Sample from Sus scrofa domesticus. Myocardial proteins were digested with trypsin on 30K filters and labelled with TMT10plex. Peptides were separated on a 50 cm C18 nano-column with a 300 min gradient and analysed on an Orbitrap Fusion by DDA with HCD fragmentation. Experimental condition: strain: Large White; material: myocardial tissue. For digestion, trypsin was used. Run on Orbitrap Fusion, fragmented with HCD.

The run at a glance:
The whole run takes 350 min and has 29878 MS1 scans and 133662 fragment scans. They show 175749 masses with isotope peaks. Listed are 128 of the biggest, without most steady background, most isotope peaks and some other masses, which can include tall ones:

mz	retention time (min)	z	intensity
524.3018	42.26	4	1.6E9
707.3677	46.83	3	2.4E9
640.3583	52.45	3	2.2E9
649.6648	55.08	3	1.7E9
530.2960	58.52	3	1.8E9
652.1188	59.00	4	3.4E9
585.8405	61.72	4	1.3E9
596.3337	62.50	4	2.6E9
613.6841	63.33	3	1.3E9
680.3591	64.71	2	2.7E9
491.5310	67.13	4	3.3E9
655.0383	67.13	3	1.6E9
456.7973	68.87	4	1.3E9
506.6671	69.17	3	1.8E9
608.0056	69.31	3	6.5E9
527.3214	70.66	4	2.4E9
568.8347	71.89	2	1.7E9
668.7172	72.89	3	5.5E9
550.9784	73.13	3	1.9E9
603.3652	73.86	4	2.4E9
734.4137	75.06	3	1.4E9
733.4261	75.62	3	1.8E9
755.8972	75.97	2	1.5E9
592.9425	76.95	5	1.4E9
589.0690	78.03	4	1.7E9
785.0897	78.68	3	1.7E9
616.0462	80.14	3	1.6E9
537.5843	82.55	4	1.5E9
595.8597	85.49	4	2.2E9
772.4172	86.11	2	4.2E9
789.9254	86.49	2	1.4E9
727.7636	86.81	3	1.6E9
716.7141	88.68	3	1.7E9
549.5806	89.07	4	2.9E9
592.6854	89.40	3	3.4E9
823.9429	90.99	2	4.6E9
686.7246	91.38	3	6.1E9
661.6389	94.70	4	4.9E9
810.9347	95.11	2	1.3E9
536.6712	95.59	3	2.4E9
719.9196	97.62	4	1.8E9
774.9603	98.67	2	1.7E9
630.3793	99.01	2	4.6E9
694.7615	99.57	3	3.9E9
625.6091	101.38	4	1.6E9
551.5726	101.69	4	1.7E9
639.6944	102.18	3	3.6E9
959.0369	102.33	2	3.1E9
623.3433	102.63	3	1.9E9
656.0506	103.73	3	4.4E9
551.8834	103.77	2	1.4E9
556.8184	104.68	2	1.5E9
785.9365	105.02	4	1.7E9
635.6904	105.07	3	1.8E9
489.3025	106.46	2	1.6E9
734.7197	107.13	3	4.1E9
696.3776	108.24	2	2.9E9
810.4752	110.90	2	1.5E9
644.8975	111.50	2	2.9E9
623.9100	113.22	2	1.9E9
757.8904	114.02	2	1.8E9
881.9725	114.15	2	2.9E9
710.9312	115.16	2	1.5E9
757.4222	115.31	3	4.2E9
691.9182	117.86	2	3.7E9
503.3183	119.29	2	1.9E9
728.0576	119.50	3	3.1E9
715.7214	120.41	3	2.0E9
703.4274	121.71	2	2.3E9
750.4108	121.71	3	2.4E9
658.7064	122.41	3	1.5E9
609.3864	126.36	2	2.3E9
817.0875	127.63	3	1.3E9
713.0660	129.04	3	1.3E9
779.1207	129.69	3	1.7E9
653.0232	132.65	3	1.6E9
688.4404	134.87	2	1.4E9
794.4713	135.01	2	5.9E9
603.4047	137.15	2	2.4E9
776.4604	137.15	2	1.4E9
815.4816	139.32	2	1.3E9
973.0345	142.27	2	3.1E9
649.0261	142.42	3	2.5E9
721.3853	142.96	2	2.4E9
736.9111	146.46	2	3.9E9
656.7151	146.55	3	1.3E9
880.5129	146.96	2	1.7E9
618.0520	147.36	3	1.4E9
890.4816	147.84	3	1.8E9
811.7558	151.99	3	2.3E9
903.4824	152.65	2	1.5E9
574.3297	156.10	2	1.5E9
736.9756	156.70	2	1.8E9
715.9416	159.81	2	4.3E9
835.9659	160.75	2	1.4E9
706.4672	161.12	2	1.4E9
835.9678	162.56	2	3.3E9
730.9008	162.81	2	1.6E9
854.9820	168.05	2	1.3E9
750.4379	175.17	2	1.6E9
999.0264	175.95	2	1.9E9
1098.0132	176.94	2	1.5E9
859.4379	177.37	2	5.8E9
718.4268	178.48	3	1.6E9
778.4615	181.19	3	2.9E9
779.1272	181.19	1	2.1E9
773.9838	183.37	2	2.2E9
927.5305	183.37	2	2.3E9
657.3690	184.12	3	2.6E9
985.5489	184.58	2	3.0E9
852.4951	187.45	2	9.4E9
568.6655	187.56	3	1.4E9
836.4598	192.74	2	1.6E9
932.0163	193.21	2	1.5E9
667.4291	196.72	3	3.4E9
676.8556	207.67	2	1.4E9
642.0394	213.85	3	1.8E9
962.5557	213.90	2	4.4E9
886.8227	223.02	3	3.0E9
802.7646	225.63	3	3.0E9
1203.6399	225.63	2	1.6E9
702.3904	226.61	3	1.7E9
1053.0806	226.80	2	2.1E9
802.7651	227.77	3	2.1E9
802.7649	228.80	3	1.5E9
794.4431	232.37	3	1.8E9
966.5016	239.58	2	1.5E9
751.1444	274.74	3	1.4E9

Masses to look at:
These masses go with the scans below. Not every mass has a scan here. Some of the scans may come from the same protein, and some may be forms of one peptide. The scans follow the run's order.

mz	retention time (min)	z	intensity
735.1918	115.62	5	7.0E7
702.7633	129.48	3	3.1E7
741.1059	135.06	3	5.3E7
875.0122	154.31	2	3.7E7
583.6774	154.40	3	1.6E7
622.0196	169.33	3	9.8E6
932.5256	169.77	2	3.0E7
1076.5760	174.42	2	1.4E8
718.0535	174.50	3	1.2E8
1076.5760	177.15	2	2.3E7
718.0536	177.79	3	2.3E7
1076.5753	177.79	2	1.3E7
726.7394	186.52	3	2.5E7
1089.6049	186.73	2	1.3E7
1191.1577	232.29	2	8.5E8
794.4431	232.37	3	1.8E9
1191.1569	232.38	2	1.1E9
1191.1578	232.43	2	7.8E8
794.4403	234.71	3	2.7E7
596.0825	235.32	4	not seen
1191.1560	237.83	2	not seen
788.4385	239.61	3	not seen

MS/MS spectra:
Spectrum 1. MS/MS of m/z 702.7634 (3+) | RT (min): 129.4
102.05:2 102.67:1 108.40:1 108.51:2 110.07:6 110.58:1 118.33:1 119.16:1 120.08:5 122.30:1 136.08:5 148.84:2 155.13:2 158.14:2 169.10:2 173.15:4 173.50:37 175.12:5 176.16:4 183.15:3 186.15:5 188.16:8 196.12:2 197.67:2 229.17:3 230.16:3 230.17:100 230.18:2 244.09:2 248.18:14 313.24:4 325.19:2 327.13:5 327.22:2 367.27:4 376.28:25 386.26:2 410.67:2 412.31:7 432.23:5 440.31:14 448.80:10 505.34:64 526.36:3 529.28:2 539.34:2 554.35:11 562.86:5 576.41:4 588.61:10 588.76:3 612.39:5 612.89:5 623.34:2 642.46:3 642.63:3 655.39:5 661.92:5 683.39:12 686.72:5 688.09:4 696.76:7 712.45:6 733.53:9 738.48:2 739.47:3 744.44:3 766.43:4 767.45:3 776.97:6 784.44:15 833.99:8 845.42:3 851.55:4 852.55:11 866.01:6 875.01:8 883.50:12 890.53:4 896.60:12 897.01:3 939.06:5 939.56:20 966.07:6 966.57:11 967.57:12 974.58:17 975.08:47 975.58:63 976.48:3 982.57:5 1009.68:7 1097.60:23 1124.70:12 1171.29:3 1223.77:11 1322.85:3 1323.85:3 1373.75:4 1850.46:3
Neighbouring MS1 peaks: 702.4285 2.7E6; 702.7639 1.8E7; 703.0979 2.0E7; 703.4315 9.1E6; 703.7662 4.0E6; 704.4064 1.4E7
Fragment matches:
y1 376.28
y2 733.53
y2++ 367.27
y3 896.60
y3++ 448.80
y4 1009.68
y4++ 505.34
y5 1124.70
y5++ 562.86
y6 1223.77
y6++ 612.39
y7 1322.85
y7++ 661.92
y8++ 712.45
y9++ 776.97
y10++ 833.99
y11++ 890.53
b1 327.22
b2 440.31
b3 554.35
b4 683.39
b5 784.44
b6 883.50
b7 982.57
b8 1097.60
b10 1373.75
b11++ 866.01
b5-H2O 766.43
a2 412.31
a3 526.36
a4 655.39
precursor-H2O+++ 696.76
imm E 102.05
imm Y 136.08
whole tag 230.17
y6++ M+1 612.89
y7 M+1 1323.85
Matches:
1. (+229.16)-PLNETVVDLYK(+229.16)K(+229.16) [very strong, 99%]

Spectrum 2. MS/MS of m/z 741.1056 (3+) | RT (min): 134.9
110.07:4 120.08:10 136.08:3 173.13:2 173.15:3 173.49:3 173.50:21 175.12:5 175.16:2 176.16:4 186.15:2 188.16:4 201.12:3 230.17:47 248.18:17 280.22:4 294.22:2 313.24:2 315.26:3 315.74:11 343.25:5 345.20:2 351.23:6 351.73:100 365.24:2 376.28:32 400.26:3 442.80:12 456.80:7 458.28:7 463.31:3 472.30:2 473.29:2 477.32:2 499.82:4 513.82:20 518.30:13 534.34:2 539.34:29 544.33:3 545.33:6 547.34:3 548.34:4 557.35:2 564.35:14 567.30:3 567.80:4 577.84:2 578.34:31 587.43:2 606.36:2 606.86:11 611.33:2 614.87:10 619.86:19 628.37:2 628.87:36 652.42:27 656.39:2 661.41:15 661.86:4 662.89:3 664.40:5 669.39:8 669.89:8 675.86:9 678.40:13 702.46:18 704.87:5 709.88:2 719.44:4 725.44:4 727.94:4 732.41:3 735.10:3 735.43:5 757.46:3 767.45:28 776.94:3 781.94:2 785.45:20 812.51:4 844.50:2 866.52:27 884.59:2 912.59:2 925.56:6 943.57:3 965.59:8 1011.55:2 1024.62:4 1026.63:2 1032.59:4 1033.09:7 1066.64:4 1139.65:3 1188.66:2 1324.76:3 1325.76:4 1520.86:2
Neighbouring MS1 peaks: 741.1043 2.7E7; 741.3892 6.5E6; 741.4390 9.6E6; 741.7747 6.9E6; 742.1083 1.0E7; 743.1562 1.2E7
Fragment matches:
y1 376.28
y2 539.34
y3 652.42
y4 767.45
y5 866.52
y6 965.59
y7 1066.64
b1 587.43
b1++ 294.22
b2 702.46
b2++ 351.73
b3++ 400.26
b4 912.59
b4++ 456.80
b5 1026.63
b5++ 513.82
b6++ 578.34
b7++ 628.87
b8++ 678.40
b9++ 727.94
b10++ 785.45
b7-H2O++ 619.86
b8-H2O++ 669.39
b10-NH3++ 776.94
a4 884.59
precursor-H2O+++ 735.10
precursor-NH3+++ 735.43
int TV-CO 173.13
int TV 201.12
imm Y 136.08
whole tag 230.17
b8-H2O++ M+1 669.89
Matches:
1. (+229.16)-K(+229.16)DPLNETVVDLYK(+229.16) [very strong, 99%]

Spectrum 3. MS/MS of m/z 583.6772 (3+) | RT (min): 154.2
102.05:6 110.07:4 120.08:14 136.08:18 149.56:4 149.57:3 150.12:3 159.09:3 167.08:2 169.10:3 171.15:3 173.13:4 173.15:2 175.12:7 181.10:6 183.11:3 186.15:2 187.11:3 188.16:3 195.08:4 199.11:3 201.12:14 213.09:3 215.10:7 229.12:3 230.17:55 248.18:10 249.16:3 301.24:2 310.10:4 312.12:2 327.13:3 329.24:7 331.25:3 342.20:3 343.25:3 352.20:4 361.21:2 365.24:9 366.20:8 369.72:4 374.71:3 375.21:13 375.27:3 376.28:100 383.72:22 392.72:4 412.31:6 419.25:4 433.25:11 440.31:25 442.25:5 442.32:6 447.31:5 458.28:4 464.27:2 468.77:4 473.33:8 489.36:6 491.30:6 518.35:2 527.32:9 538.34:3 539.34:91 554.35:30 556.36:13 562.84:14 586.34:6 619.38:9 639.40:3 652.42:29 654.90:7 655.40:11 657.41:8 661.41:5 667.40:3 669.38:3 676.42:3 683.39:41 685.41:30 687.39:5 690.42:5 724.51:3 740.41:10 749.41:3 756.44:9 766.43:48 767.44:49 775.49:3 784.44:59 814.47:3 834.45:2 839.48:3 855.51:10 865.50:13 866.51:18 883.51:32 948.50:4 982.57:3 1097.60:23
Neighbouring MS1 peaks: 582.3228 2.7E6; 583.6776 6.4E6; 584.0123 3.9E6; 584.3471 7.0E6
Against scan 1, this peptide measures about 357.26 Da lighter. The peaks in common include scan 1's b2, b3, b4, b5, b6, b7, b8 and y1. Shifted by that mass: scan 1's y3 to 539.34 (y2 here), y4 to 652.42 (y3 here), y5 to 767.44 (y4 here), y6 to 866.51 (y5 here).
Fragment matches:
y1 376.28
y2 539.34
y3 652.42
y4 767.44
y5 866.51
b2 440.31
b3 554.35
b4 683.39
b5 784.44
b6 883.51
b7 982.57
b8 1097.60
b5-H2O 766.43
b6-H2O 865.50
a2 412.31
a4 655.40
a5 756.44
a6 855.51
int TV-CO 173.13
int TV-H2O 183.11
int VD-CO 187.11
int TV 201.12
int VD 215.10
int DL 229.12
imm E 102.05
imm Y 136.08
whole tag 230.17
Matches:
1. (+229.16)-PLNETVVDLYK(+229.16) [very strong, 99%]

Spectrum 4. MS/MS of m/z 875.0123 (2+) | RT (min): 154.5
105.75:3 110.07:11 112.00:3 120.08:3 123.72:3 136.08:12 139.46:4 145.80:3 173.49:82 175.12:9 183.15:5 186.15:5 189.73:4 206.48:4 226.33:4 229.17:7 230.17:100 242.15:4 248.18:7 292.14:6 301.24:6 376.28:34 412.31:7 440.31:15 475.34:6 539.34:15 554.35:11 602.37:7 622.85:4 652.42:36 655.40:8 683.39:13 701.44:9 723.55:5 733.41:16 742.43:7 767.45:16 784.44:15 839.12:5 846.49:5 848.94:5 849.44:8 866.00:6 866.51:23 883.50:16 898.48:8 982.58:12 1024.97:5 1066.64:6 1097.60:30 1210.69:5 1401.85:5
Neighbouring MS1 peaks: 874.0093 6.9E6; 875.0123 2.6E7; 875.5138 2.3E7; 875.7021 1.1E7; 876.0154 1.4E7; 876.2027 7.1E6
The same neutral mass as scan 3, in a different charge state and at about the same time. The peaks in common include scan 3's b6, b7, b8, y1, y2, y3, y4 and y5.
Fragment matches:
y1 376.28
y2 539.34
y3 652.42
y4 767.45
y5 866.51
y7 1066.64
b2 440.31
b3 554.35
b4 683.39
b5 784.44
b6 883.50
b7 982.58
b8 1097.60
b9 1210.69
a2 412.31
a4 655.40
precursor-H2O++ 866.00
imm Y 136.08
whole tag 230.17
Matches:
1. (+229.16)-PLNETVVDLYK(+229.16) [very strong, 99%]

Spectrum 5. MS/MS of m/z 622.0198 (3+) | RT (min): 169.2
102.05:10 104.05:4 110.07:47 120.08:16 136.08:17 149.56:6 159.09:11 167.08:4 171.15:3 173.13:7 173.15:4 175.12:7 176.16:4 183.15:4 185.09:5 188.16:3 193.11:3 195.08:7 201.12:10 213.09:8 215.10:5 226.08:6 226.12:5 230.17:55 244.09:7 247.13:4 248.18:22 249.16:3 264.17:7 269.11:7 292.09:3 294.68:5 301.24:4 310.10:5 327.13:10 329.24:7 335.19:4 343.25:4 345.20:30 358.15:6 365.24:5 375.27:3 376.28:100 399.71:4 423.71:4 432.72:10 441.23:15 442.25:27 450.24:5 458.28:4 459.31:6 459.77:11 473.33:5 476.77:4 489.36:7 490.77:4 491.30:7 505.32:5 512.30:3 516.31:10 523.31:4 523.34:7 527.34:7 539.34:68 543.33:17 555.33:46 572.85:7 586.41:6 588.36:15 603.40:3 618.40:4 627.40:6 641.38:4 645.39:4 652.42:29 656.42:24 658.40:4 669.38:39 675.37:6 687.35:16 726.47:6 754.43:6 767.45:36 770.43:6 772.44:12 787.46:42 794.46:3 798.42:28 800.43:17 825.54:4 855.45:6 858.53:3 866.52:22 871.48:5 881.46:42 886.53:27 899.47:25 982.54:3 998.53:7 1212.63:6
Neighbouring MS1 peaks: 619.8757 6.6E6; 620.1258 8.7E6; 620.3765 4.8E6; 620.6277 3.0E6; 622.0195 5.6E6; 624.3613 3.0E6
Against scan 4, this peptide measures about 115.03 Da heavier. Shared peaks include that scan's y1, y2, y3, y4 and y5. Shifted by that mass: that scan's b2 to 555.33 (b3 here), b3 to 669.38 (b4 here), b4 to 798.42 (b5 here), b5 to 899.47 (b6 here), b6 to 998.53 (b7 here).
Fragment matches:
y1 376.28
y2 539.34
y3 652.42
y4 767.45
y5 866.52
b1 345.20
b2 442.25
b3 555.33
b4 669.38
b5 798.42
b6 899.47
b7 998.53
b9 1212.63
b6-H2O 881.46
a3 527.34
a4 641.38
a5 770.43
a6 871.48
int TV-CO 173.13
int TV 201.12
int VD 215.10
int NE-H2O 226.08
int NE 244.09
imm E 102.05
imm Y 136.08
whole tag 230.17
Matches:
1. (+229.16)-DPLNETVVDLYK(+229.16) [very strong, 99%]

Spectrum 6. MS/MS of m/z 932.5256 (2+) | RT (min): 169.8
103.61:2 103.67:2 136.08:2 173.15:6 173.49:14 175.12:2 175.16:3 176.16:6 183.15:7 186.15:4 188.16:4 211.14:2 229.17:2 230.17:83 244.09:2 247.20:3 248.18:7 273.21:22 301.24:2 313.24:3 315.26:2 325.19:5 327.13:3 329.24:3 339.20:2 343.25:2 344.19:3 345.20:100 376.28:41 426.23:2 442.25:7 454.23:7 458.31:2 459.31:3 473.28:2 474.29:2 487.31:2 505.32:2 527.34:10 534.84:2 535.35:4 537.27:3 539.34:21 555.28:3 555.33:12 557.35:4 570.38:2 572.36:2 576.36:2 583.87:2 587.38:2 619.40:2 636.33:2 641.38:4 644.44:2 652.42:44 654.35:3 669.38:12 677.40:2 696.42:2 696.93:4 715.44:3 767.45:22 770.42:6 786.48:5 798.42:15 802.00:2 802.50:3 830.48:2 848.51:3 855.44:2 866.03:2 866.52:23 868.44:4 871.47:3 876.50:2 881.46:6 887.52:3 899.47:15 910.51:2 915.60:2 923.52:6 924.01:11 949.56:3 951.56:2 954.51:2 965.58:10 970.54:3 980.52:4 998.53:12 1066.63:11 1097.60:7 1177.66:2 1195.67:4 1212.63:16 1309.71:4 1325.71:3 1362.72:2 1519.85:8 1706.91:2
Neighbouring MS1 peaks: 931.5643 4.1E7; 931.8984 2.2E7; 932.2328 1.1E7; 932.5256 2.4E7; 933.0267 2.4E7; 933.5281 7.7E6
Same neutral mass as scan 5, at another charge. Recurring here: scan 5's b6, b7, b9, y1, y2, y3, y4 and y5.
Fragment matches:
y1 376.28
y2 539.34
y3 652.42
y4 767.45
y5 866.52
y6 965.58
y7 1066.63
y8 1195.67
y9 1309.71
y11 1519.85
b1 345.20
b2 442.25
b3 555.33
b4 669.38
b5 798.42
b6 899.47
b7 998.53
b8 1097.60
b9 1212.63
b10 1325.71
y5-H2O 848.51
y6-H2O++ 474.29
y8-H2O 1177.66
b6-H2O 881.46
b7-H2O 980.52
a3 527.34
a4 641.38
a5 770.42
a6 871.47
a7 970.54
precursor-H2O++ 923.52
precursor-NH3++ 924.01
int PL-CO 183.15
int PL 211.14
int NE 244.09
int PLN 325.19
int PLNE 454.23
int PLNET 555.28
int PLNETV 654.35
imm Y 136.08
whole tag 230.17
Matches:
1. (+229.16)-DPLNETVVDLYK(+229.16) [very strong, 99%]

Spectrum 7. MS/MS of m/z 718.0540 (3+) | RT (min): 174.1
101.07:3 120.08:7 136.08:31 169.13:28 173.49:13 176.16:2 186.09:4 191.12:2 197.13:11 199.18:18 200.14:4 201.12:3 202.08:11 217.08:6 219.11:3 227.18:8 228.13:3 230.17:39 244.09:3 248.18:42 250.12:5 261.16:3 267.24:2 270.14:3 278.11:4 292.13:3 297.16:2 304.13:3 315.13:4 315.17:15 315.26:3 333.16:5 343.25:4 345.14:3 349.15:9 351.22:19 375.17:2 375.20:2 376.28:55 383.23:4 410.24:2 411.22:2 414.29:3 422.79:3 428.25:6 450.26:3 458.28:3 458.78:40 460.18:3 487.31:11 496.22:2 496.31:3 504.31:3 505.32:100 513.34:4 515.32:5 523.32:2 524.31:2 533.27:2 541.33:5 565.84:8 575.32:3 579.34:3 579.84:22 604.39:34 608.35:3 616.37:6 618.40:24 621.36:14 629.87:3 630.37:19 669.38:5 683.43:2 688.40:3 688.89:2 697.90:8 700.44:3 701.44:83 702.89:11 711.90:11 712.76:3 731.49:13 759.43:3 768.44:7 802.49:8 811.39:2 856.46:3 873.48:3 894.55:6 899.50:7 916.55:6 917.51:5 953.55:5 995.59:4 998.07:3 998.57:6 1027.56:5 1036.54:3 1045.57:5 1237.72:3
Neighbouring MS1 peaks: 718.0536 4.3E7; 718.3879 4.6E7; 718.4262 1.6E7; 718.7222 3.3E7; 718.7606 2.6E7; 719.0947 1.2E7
Fragment matches:
y1 376.28
y2 505.32
y3 604.39
y4 701.44
y4++ 351.22
y5 802.49
y6 917.51
y8 1045.57
b2 227.18
b4 428.25
b5 541.33
b6 688.40
b8 873.48
b9 1036.54
y2-H2O 487.31
y4-H2O 683.43
y6-H2O 899.50
y6-H2O++ 450.26
y8-H2O 1027.56
b4-H2O 410.24
b4-NH3 411.22
b5-H2O 523.32
b5-NH3 524.31
b8-NH3 856.46
a2 199.18
a5 513.34
int PV-CO 169.13
int AN 186.09
int FA-CO 191.12
int PV 197.13
int NL-CO 200.14
int LS 201.12
int SN 202.08
int DT 217.08
int FA 219.11
int NL 228.13
int GAD 244.09
int NY-CO 250.12
int LF 261.16
int NY 278.11
int YAG 292.13
int LSN-H2O 297.16
int AGAD 315.13
int LSN 315.17
int FAN 333.16
int GADT 345.14
int ANY 349.15
int NLF 375.20
int FANY 496.22
imm F 120.08
imm Y 136.08
whole tag 230.17
Matches:
1. LLSNLFANYAGADTPVEK(+229.16) [very strong, 99%]

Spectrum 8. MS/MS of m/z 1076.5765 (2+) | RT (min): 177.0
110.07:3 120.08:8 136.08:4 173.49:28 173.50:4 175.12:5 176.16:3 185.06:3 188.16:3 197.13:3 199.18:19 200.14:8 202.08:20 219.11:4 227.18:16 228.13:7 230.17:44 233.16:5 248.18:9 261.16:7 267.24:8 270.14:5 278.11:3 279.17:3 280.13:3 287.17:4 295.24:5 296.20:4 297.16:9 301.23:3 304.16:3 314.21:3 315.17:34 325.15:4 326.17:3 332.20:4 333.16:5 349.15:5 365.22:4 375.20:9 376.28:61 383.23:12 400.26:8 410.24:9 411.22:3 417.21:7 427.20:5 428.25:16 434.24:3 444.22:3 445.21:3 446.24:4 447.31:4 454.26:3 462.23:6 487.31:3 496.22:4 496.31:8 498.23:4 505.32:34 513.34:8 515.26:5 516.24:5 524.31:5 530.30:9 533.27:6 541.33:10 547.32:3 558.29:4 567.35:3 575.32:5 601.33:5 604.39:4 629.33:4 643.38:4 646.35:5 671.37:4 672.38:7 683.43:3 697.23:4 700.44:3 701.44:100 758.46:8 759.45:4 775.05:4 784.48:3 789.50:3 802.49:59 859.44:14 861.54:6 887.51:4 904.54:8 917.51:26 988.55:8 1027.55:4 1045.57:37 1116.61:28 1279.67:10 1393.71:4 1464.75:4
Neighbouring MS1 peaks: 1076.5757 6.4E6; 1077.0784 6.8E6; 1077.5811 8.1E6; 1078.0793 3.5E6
Same neutral mass as scan 7, in a different charge state, but 3 min later. Shared peaks include that scan's b5, y1, y2, y3, y4, y5, y6 and y8.
Fragment matches:
y1 376.28
y2 505.32
y3 604.39
y4 701.44
y5 802.49
y6 917.51
y7 988.55
y8 1045.57
y9 1116.61
y10 1279.67
y11 1393.71
y12 1464.75
b2 227.18
b3 314.21
b4 428.25
b5 541.33
y2-H2O 487.31
y4-H2O 683.43
y5-H2O 784.48
y8-H2O 1027.55
b3-H2O 296.20
b4-H2O 410.24
b4-NH3 411.22
b5-NH3 524.31
b6-NH3 671.37
a2 199.18
a4 400.26
a5 513.34
int PV 197.13
int NL-CO 200.14
int SN 202.08
int FA 219.11
int NL 228.13
int LF-CO 233.16
int LF 261.16
int NY 278.11
int LSN-H2O 297.16
int LSN 315.17
int PVE 326.17
int LFA 332.20
int FAN 333.16
int ANY 349.15
int NLF 375.20
int NLFA 446.24
int SNLF 462.23
int FANY 496.22
imm F 120.08
imm Y 136.08
whole tag 230.17
Matches:
1. LLSNLFANYAGADTPVEK(+229.16) [very strong, 99%]

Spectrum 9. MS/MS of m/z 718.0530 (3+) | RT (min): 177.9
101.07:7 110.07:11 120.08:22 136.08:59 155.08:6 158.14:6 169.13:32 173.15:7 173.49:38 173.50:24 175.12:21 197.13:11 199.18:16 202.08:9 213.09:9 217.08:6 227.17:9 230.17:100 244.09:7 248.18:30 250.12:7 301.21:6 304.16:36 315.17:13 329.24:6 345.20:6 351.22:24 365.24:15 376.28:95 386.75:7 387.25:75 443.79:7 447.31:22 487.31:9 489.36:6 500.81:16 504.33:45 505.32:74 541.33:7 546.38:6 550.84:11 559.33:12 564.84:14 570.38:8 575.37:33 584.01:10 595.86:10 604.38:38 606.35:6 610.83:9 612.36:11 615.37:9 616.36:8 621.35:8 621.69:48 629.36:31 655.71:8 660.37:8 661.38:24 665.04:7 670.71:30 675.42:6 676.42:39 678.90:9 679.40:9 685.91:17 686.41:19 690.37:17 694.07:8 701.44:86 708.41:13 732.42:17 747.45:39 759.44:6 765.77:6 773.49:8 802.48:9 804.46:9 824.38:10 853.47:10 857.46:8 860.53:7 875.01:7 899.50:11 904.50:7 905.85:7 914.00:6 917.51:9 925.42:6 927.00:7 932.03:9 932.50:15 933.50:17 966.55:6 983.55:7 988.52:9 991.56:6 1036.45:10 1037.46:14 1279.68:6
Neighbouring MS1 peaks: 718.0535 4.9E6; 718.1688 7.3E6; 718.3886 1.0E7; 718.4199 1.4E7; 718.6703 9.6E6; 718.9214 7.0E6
Same neutral mass as scan 8, at another charge. The peaks in common include scan 8's b5, y1, y2, y3, y4, y5, y6 and y10.
Fragment matches:
y1 376.28
y2 505.32
y3 604.38
y4 701.44
y4++ 351.22
y5 802.48
y6 917.51
y10 1279.68
b2 227.17
b5 541.33
b7 759.44
y2-H2O 487.31
y6-H2O 899.50
a2 199.18
int GAD 244.09
int LSN 315.17
imm F 120.08
imm Y 136.08
whole tag 230.17
Matches:
1. LLSNLFANYAGADTPVEK(+229.16) [very strong, 99%]

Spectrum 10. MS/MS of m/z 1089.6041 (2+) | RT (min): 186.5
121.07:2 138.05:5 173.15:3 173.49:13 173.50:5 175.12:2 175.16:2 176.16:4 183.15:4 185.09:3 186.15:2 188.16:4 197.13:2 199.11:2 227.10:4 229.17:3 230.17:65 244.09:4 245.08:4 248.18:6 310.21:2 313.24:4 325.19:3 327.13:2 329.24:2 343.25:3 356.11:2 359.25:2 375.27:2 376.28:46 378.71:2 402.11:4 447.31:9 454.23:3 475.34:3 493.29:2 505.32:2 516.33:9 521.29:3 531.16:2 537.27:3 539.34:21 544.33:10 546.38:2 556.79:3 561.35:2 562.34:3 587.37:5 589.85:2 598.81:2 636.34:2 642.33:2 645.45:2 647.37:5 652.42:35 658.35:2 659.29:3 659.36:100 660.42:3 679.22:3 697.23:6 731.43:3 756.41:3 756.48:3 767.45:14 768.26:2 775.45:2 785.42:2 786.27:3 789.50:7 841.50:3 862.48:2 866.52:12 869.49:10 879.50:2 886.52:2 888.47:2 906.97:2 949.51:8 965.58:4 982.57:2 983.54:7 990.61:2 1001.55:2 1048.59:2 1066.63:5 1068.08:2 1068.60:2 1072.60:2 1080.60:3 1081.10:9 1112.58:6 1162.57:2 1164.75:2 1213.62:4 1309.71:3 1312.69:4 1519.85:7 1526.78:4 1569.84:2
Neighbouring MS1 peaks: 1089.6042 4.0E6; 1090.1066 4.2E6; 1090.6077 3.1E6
Relative to scan 2, the neutral mass is about 43.10 Da lighter. Shared peaks include that scan's y1, y2, y3, y4, y5, y6 and y7. Shifted by that mass, divided by the ion's charge: that scan's b1 to 544.33 (b2 here), b2 to 659.36 (b3 here), b4 to 869.49 (b5 here), b5 to 983.54 (b6 here), b6++ to 556.79 (b7++ here).
Fragment matches:
y1 376.28
y2 539.34
y3 652.42
y4 767.45
y5 866.52
y6 965.58
y7 1066.63
y9 1309.71
y11 1519.85
b2 544.33
b3 659.36
b4 756.41
b5 869.49
b6 983.54
b7 1112.58
b7++ 556.79
b8 1213.62
b9 1312.69
b11 1526.78
y1-NH3 359.25
b3-NH3 642.33
b8-NH3++ 598.81
a2 516.33
a5 841.50
precursor-H2O++ 1080.60
precursor-NH3++ 1081.10
int NE 244.09
int PLN 325.19
int PLNE 454.23
whole tag 230.17
Matches:
1. (+229.16)-NK(+72.02)DPLNETVVDLYK(+229.16) [moderate, 75%]

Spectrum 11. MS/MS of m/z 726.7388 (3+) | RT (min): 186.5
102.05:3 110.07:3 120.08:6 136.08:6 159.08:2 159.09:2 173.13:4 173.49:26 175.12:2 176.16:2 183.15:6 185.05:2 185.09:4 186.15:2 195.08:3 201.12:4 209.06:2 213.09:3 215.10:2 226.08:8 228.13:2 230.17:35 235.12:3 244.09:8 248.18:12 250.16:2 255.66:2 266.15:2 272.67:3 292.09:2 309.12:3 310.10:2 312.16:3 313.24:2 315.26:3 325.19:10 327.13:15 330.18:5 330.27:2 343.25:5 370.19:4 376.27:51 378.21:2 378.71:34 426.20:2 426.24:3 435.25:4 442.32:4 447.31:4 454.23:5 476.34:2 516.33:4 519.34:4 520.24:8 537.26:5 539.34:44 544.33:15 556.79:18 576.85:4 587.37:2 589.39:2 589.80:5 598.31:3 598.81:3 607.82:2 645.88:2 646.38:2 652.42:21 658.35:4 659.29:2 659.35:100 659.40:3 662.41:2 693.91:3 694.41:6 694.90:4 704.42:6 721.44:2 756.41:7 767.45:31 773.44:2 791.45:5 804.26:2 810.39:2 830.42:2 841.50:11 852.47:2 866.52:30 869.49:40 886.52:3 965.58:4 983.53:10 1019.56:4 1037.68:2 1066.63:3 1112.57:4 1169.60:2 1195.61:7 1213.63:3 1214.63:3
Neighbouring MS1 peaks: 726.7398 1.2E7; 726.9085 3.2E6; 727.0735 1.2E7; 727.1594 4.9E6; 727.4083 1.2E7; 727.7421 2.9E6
Compared with scan 2, the neutral mass is about 43.10 Da lighter. The peaks in common include scan 2's y1, y2, y3, y4, y5, y6 and y7. Shifted by that mass, divided by the ion's charge: scan 2's b1 to 544.33 (b2 here), b1++ to 272.67 (b2++ here), b2 to 659.35 (b3 here), b2++ to 330.18 (b3++ here), b3++ to 378.71 (b4++ here).
Fragment matches:
y1 376.27
y2 539.34
y3 652.42
y4 767.45
y5 866.52
y6 965.58
y7 1066.63
b2 544.33
b2++ 272.67
b3 659.35
b3++ 330.18
b4 756.41
b4++ 378.71
b5 869.49
b5++ 435.25
b6 983.53
b7 1112.57
b7++ 556.79
b8 1213.63
b4-NH3++ 370.19
b5-NH3 852.47
b5-H2O++ 426.24
b8-H2O 1195.61
b8-H2O++ 598.31
a2 516.33
a5 841.50
int TV-CO 173.13
int DP-CO 185.09
int TV 201.12
int DP 213.09
int VD 215.10
int NE-H2O 226.08
int LN 228.13
int NE 244.09
int PLN 325.19
int PLNE 454.23
imm E 102.05
imm Y 136.08
whole tag 230.17
b8-H2O++ M+1 598.81
b8 M+1 1214.63
Matches:
1. (+229.16)-NK(+72.02)DPLNETVVDLYK(+229.16) [moderate, 75%]

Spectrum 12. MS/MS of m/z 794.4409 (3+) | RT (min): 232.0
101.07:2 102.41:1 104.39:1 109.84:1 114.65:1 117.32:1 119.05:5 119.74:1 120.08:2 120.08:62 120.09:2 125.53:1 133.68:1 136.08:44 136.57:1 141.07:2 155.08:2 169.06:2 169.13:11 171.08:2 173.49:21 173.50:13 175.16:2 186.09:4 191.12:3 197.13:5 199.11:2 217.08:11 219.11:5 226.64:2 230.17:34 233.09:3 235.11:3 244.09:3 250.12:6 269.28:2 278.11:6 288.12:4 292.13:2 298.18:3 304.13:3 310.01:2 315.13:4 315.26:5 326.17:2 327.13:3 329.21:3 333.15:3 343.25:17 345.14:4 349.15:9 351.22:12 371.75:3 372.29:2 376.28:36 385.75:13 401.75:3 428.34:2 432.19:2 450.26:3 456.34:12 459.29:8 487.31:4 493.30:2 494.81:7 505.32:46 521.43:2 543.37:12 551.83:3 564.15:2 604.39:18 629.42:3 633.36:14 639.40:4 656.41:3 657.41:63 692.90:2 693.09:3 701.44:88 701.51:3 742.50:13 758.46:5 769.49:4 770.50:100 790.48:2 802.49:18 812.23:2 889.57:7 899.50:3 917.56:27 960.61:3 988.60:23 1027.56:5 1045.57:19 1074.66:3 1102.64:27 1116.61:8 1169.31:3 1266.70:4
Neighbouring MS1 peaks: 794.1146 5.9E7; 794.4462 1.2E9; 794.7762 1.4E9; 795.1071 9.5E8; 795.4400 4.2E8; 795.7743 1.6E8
Compared with scan 7, this peptide measures about 229.16 Da heavier. Shared peaks include scan 7's y1, y2, y3, y4, y4++, y5 and y8. Moved by the same mass: scan 7's b2 to 456.34, b4 to 657.41, b5 to 770.50, b6 to 917.56, b8 to 1102.64.
Fragment matches:
y1 376.28
y2 505.32
y3 604.39
y4 701.44
y4++ 351.22
y5 802.49
y5++ 401.75
y8 1045.57
y9 1116.61
b1 343.25
b2 456.34
b3 543.37
b4 657.41
b5 770.50
b6 917.56
b7 988.60
b8 1102.64
y2-H2O 487.31
y6-H2O 899.50
y6-H2O++ 450.26
y8-H2O 1027.56
b4-H2O 639.40
a1 315.26
a2 428.34
a4 629.42
a5 742.50
a6 889.57
a7 960.61
a8 1074.66
int PV-CO 169.13
int AN 186.09
int FA-CO 191.12
int PV 197.13
int TP 199.11
int DT 217.08
int FA 219.11
int YA 235.11
int GAD 244.09
int NY-CO 250.12
int NY 278.11
int ADT 288.12
int YAG 292.13
int TPV 298.18
int AGAD 315.13
int PVE 326.17
int FAN 333.15
int GADT 345.14
int ANY 349.15
imm F 120.08
imm Y 136.08
whole tag 230.17
Matches:
1. (+229.16)-LLSNLFANYAGADTPVEK(+229.16) [very strong, 99%]

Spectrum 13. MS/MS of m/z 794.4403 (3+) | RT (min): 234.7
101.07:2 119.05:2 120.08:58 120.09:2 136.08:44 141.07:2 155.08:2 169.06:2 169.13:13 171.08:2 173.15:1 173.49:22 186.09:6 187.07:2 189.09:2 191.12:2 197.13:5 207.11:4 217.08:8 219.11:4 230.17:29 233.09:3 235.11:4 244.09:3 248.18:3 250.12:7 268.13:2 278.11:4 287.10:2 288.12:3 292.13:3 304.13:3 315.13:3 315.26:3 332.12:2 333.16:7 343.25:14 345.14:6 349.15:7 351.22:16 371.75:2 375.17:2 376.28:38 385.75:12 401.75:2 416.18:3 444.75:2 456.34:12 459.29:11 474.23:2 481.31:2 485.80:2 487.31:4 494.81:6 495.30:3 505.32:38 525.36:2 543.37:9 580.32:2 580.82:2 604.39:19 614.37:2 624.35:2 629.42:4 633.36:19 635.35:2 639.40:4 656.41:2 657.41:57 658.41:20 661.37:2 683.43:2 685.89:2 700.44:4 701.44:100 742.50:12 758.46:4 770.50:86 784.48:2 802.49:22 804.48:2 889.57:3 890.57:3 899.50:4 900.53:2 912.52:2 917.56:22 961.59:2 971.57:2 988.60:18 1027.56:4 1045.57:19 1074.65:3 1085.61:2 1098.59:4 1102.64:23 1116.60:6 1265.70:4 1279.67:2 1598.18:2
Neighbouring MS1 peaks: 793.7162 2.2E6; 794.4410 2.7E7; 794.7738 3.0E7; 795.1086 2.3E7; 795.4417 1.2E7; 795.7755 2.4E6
The same precursor as scan 12, but 3 min later. Shared peaks include that scan's y2, y3, y4, y4++, y5, y5++, y8 and y9.
Fragment matches:
y1 376.28
y2 505.32
y3 604.39
y4 701.44
y4++ 351.22
y5 802.49
y5++ 401.75
y8 1045.57
y9 1116.60
y10 1279.67
b1 343.25
b2 456.34
b3 543.37
b4 657.41
b5 770.50
b6 917.56
b7 988.60
b8 1102.64
b9 1265.70
y2-H2O 487.31
y4-H2O 683.43
y5-H2O 784.48
y6-H2O 899.50
y8-H2O 1027.56
y9-H2O 1098.59
b3-H2O 525.36
b4-H2O 639.40
b7-NH3 971.57
b8-NH3 1085.61
a1 315.26
a4 629.42
a5 742.50
a6 889.57
a8 1074.65
int PV-CO 169.13
int AN 186.09
int AD 187.07
int DT-CO 189.09
int FA-CO 191.12
int PV 197.13
int YA-CO 207.11
int DT 217.08
int FA 219.11
int YA 235.11
int GAD 244.09
int NY-CO 250.12
int NY 278.11
int ADT 288.12
int YAG 292.13
int AGAD 315.13
int FAN 333.16
int GADT 345.14
int ANY 349.15
imm F 120.08
imm Y 136.08
whole tag 230.17
Matches:
1. (+229.16)-LLSNLFANYAGADTPVEK(+229.16) [very strong, 99%]

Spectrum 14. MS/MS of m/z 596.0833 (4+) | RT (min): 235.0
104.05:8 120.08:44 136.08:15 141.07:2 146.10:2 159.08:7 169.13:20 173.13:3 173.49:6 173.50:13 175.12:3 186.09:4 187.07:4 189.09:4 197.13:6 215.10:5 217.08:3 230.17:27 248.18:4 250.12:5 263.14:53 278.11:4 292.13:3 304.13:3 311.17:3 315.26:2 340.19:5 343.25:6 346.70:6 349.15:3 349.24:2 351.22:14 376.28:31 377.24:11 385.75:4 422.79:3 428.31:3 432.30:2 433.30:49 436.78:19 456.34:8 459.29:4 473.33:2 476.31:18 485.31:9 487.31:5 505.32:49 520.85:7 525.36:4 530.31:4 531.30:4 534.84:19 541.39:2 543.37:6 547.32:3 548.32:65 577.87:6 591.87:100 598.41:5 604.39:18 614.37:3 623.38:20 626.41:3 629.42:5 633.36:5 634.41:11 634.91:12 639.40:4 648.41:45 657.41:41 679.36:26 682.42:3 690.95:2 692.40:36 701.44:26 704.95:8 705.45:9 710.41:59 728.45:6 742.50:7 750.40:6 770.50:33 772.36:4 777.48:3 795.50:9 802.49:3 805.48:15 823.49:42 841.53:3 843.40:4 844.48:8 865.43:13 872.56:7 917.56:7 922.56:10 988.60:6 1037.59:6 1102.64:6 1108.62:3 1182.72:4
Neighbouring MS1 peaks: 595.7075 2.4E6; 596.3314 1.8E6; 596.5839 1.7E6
The same neutral mass as scan 12, at another charge, but 3 min later. Recurring here: scan 12's b7, b8, y1, y2, y3, y4, y4++ and y5.
Fragment matches:
y1 376.28
y2 505.32
y3 604.39
y4 701.44
y4++ 351.22
y5 802.49
b1 343.25
b2 456.34
b3 543.37
b4 657.41
b5 770.50
b6 917.56
b7 988.60
b8 1102.64
y2-H2O 487.31
b3-H2O 525.36
b4-H2O 639.40
a1 315.26
a4 629.42
a5 742.50
int YAG 292.13
int ANY 349.15
imm F 120.08
imm Y 136.08
whole tag 230.17
Matches:
1. (+229.16)-LLSNLFANYAGADTPVEK(+229.16) [very strong, 99%]

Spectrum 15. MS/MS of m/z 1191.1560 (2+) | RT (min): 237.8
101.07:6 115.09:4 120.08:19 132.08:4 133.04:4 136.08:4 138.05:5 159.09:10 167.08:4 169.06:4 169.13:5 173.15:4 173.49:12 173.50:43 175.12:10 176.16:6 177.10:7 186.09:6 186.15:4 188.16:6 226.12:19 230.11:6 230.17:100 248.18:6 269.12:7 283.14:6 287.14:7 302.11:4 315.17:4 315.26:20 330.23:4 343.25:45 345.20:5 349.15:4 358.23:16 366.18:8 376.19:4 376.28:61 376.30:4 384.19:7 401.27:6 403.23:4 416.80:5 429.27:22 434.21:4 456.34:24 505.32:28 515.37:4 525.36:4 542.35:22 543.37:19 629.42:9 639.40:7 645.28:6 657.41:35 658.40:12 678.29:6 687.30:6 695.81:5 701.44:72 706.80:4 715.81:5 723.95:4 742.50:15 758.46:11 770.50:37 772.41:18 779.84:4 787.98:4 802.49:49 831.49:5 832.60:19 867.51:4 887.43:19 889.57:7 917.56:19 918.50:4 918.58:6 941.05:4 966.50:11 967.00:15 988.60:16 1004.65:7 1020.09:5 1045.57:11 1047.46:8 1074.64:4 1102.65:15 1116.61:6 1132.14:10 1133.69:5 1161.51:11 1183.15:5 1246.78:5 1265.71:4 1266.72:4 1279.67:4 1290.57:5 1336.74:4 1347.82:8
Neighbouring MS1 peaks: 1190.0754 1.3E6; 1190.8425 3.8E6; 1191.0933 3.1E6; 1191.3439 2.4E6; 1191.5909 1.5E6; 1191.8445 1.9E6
The same neutral mass as scan 13, in a different charge state, but 3 min later. Recurring here: scan 13's b9, y1, y2, y4, y5, y8, y9 and y10.
Fragment matches:
y1 376.28
y2 505.32
y4 701.44
y5 802.49
y8 1045.57
y9 1116.61
y10 1279.67
b1 343.25
b2 456.34
b3 543.37
b4 657.41
b5 770.50
b6 917.56
b7 988.60
b8 1102.65
b9 1265.71
b10 1336.74
b3-H2O 525.36
b4-H2O 639.40
a1 315.26
a3 515.37
a4 629.42
a5 742.50
a6 889.57
int AN 186.09
int LSN 315.17
int ANY 349.15
imm F 120.08
imm Y 136.08
whole tag 230.17
b9 M+1 1266.72
Matches:
1. (+229.16)-LLSNLFANYAGADTPVEK(+229.16) [very strong, 99%]
Likely co-fragmented peptide: (+229.16)-QAIDDDC(+57.02)NQTGQMTAGFLDWPQGTFASQVTLEGDK(+229.16)VK(+229.16), charge 4, m/z 1190.59; its peaks: b2 429.27, b3 542.35, b5 772.41, y3 832.60, b6 887.43, y5 1004.65, b7 1047.46, y6 1133.69, b8 1161.51, y7 1246.78, y8 1347.82

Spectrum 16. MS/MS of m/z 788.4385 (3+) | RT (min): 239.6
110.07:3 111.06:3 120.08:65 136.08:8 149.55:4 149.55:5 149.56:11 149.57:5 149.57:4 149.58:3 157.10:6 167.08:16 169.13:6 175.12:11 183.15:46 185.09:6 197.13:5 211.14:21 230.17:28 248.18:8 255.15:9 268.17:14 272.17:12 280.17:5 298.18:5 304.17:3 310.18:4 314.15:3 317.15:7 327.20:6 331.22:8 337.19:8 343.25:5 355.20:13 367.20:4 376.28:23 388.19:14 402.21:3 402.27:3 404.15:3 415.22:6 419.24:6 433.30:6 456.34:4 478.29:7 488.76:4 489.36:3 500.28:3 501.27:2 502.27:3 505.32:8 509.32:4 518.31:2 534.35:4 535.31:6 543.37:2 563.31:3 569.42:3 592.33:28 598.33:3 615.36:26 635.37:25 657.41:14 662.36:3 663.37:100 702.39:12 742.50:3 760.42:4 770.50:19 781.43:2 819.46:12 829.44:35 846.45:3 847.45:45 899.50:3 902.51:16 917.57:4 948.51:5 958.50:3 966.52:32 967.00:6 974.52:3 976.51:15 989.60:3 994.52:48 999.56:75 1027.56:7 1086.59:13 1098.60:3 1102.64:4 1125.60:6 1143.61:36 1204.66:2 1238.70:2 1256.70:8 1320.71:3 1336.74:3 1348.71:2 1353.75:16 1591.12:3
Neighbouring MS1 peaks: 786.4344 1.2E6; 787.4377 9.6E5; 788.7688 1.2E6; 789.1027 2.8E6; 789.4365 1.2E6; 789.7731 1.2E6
Against scan 15, the neutral mass is about 18.00 Da lighter. Shared peaks include scan 15's b3, b4, b5, b6, b8, b10, y1 and y2. Shifted by that mass: that scan's y8 to 1027.56, y9 to 1098.60.
Fragment matches:
y1 376.28
y2 505.32
y6 899.50
y8 1027.56
y9 1098.60
b1 343.25
b2 456.34
b3 543.37
b4 657.41
b5 770.50
b6 917.57
b8 1102.64
b10 1336.74
a5 742.50
imm F 120.08
imm Y 136.08
whole tag 230.17
Matches:
1. (+229.16)-LLSNLFANYAGAD(-18.01)TPVEK(+229.16) [moderate, 70%]

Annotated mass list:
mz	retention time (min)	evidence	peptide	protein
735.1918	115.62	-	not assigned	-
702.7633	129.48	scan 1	(+229.16)-PLNETVVDLYK(+229.16)K(+229.16)	MYH7
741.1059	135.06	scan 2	(+229.16)-K(+229.16)DPLNETVVDLYK(+229.16)	MYH7
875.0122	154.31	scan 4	(+229.16)-PLNETVVDLYK(+229.16)	MYH7
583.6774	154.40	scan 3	(+229.16)-PLNETVVDLYK(+229.16)	MYH7
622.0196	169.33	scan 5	(+229.16)-DPLNETVVDLYK(+229.16)	MYH7
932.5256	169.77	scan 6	(+229.16)-DPLNETVVDLYK(+229.16)	MYH7
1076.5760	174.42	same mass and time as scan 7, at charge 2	LLSNLFANYAGADTPVEK(+229.16)	MYH7
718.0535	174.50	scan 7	LLSNLFANYAGADTPVEK(+229.16)	MYH7
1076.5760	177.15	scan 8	LLSNLFANYAGADTPVEK(+229.16)	MYH7
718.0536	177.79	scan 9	LLSNLFANYAGADTPVEK(+229.16)	MYH7
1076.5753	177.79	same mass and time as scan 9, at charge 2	LLSNLFANYAGADTPVEK(+229.16)	MYH7
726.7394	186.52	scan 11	(+229.16)-NK(+72.02)DPLNETVVDLYK(+229.16) (uncertain)	MYH7, if the peptide is right
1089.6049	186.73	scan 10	(+229.16)-NK(+72.02)DPLNETVVDLYK(+229.16) (uncertain)	MYH7, if the peptide is right
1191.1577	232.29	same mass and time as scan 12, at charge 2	(+229.16)-LLSNLFANYAGADTPVEK(+229.16)	MYH7
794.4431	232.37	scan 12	(+229.16)-LLSNLFANYAGADTPVEK(+229.16)	MYH7
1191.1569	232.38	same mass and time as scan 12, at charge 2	(+229.16)-LLSNLFANYAGADTPVEK(+229.16)	MYH7
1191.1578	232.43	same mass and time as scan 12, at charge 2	(+229.16)-LLSNLFANYAGADTPVEK(+229.16)	MYH7
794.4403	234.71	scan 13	(+229.16)-LLSNLFANYAGADTPVEK(+229.16)	MYH7
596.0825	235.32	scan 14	(+229.16)-LLSNLFANYAGADTPVEK(+229.16)	MYH7
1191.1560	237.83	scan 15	(+229.16)-LLSNLFANYAGADTPVEK(+229.16)	MYH7
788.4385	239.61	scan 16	(+229.16)-LLSNLFANYAGAD(-18.01)TPVEK(+229.16) (uncertain)	MYH7, if the peptide is right

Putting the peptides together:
- Scans 1, 2, 3, 4, 5, 6, 7, 8, 9, 12, 13, 14 and 15: 5 peptides of Myosin-7 (MYH7, P79293). These scans cover residues 598-611 and 616-633 of its 1935 residues. Scans 10, 11 and 16 may belong here too.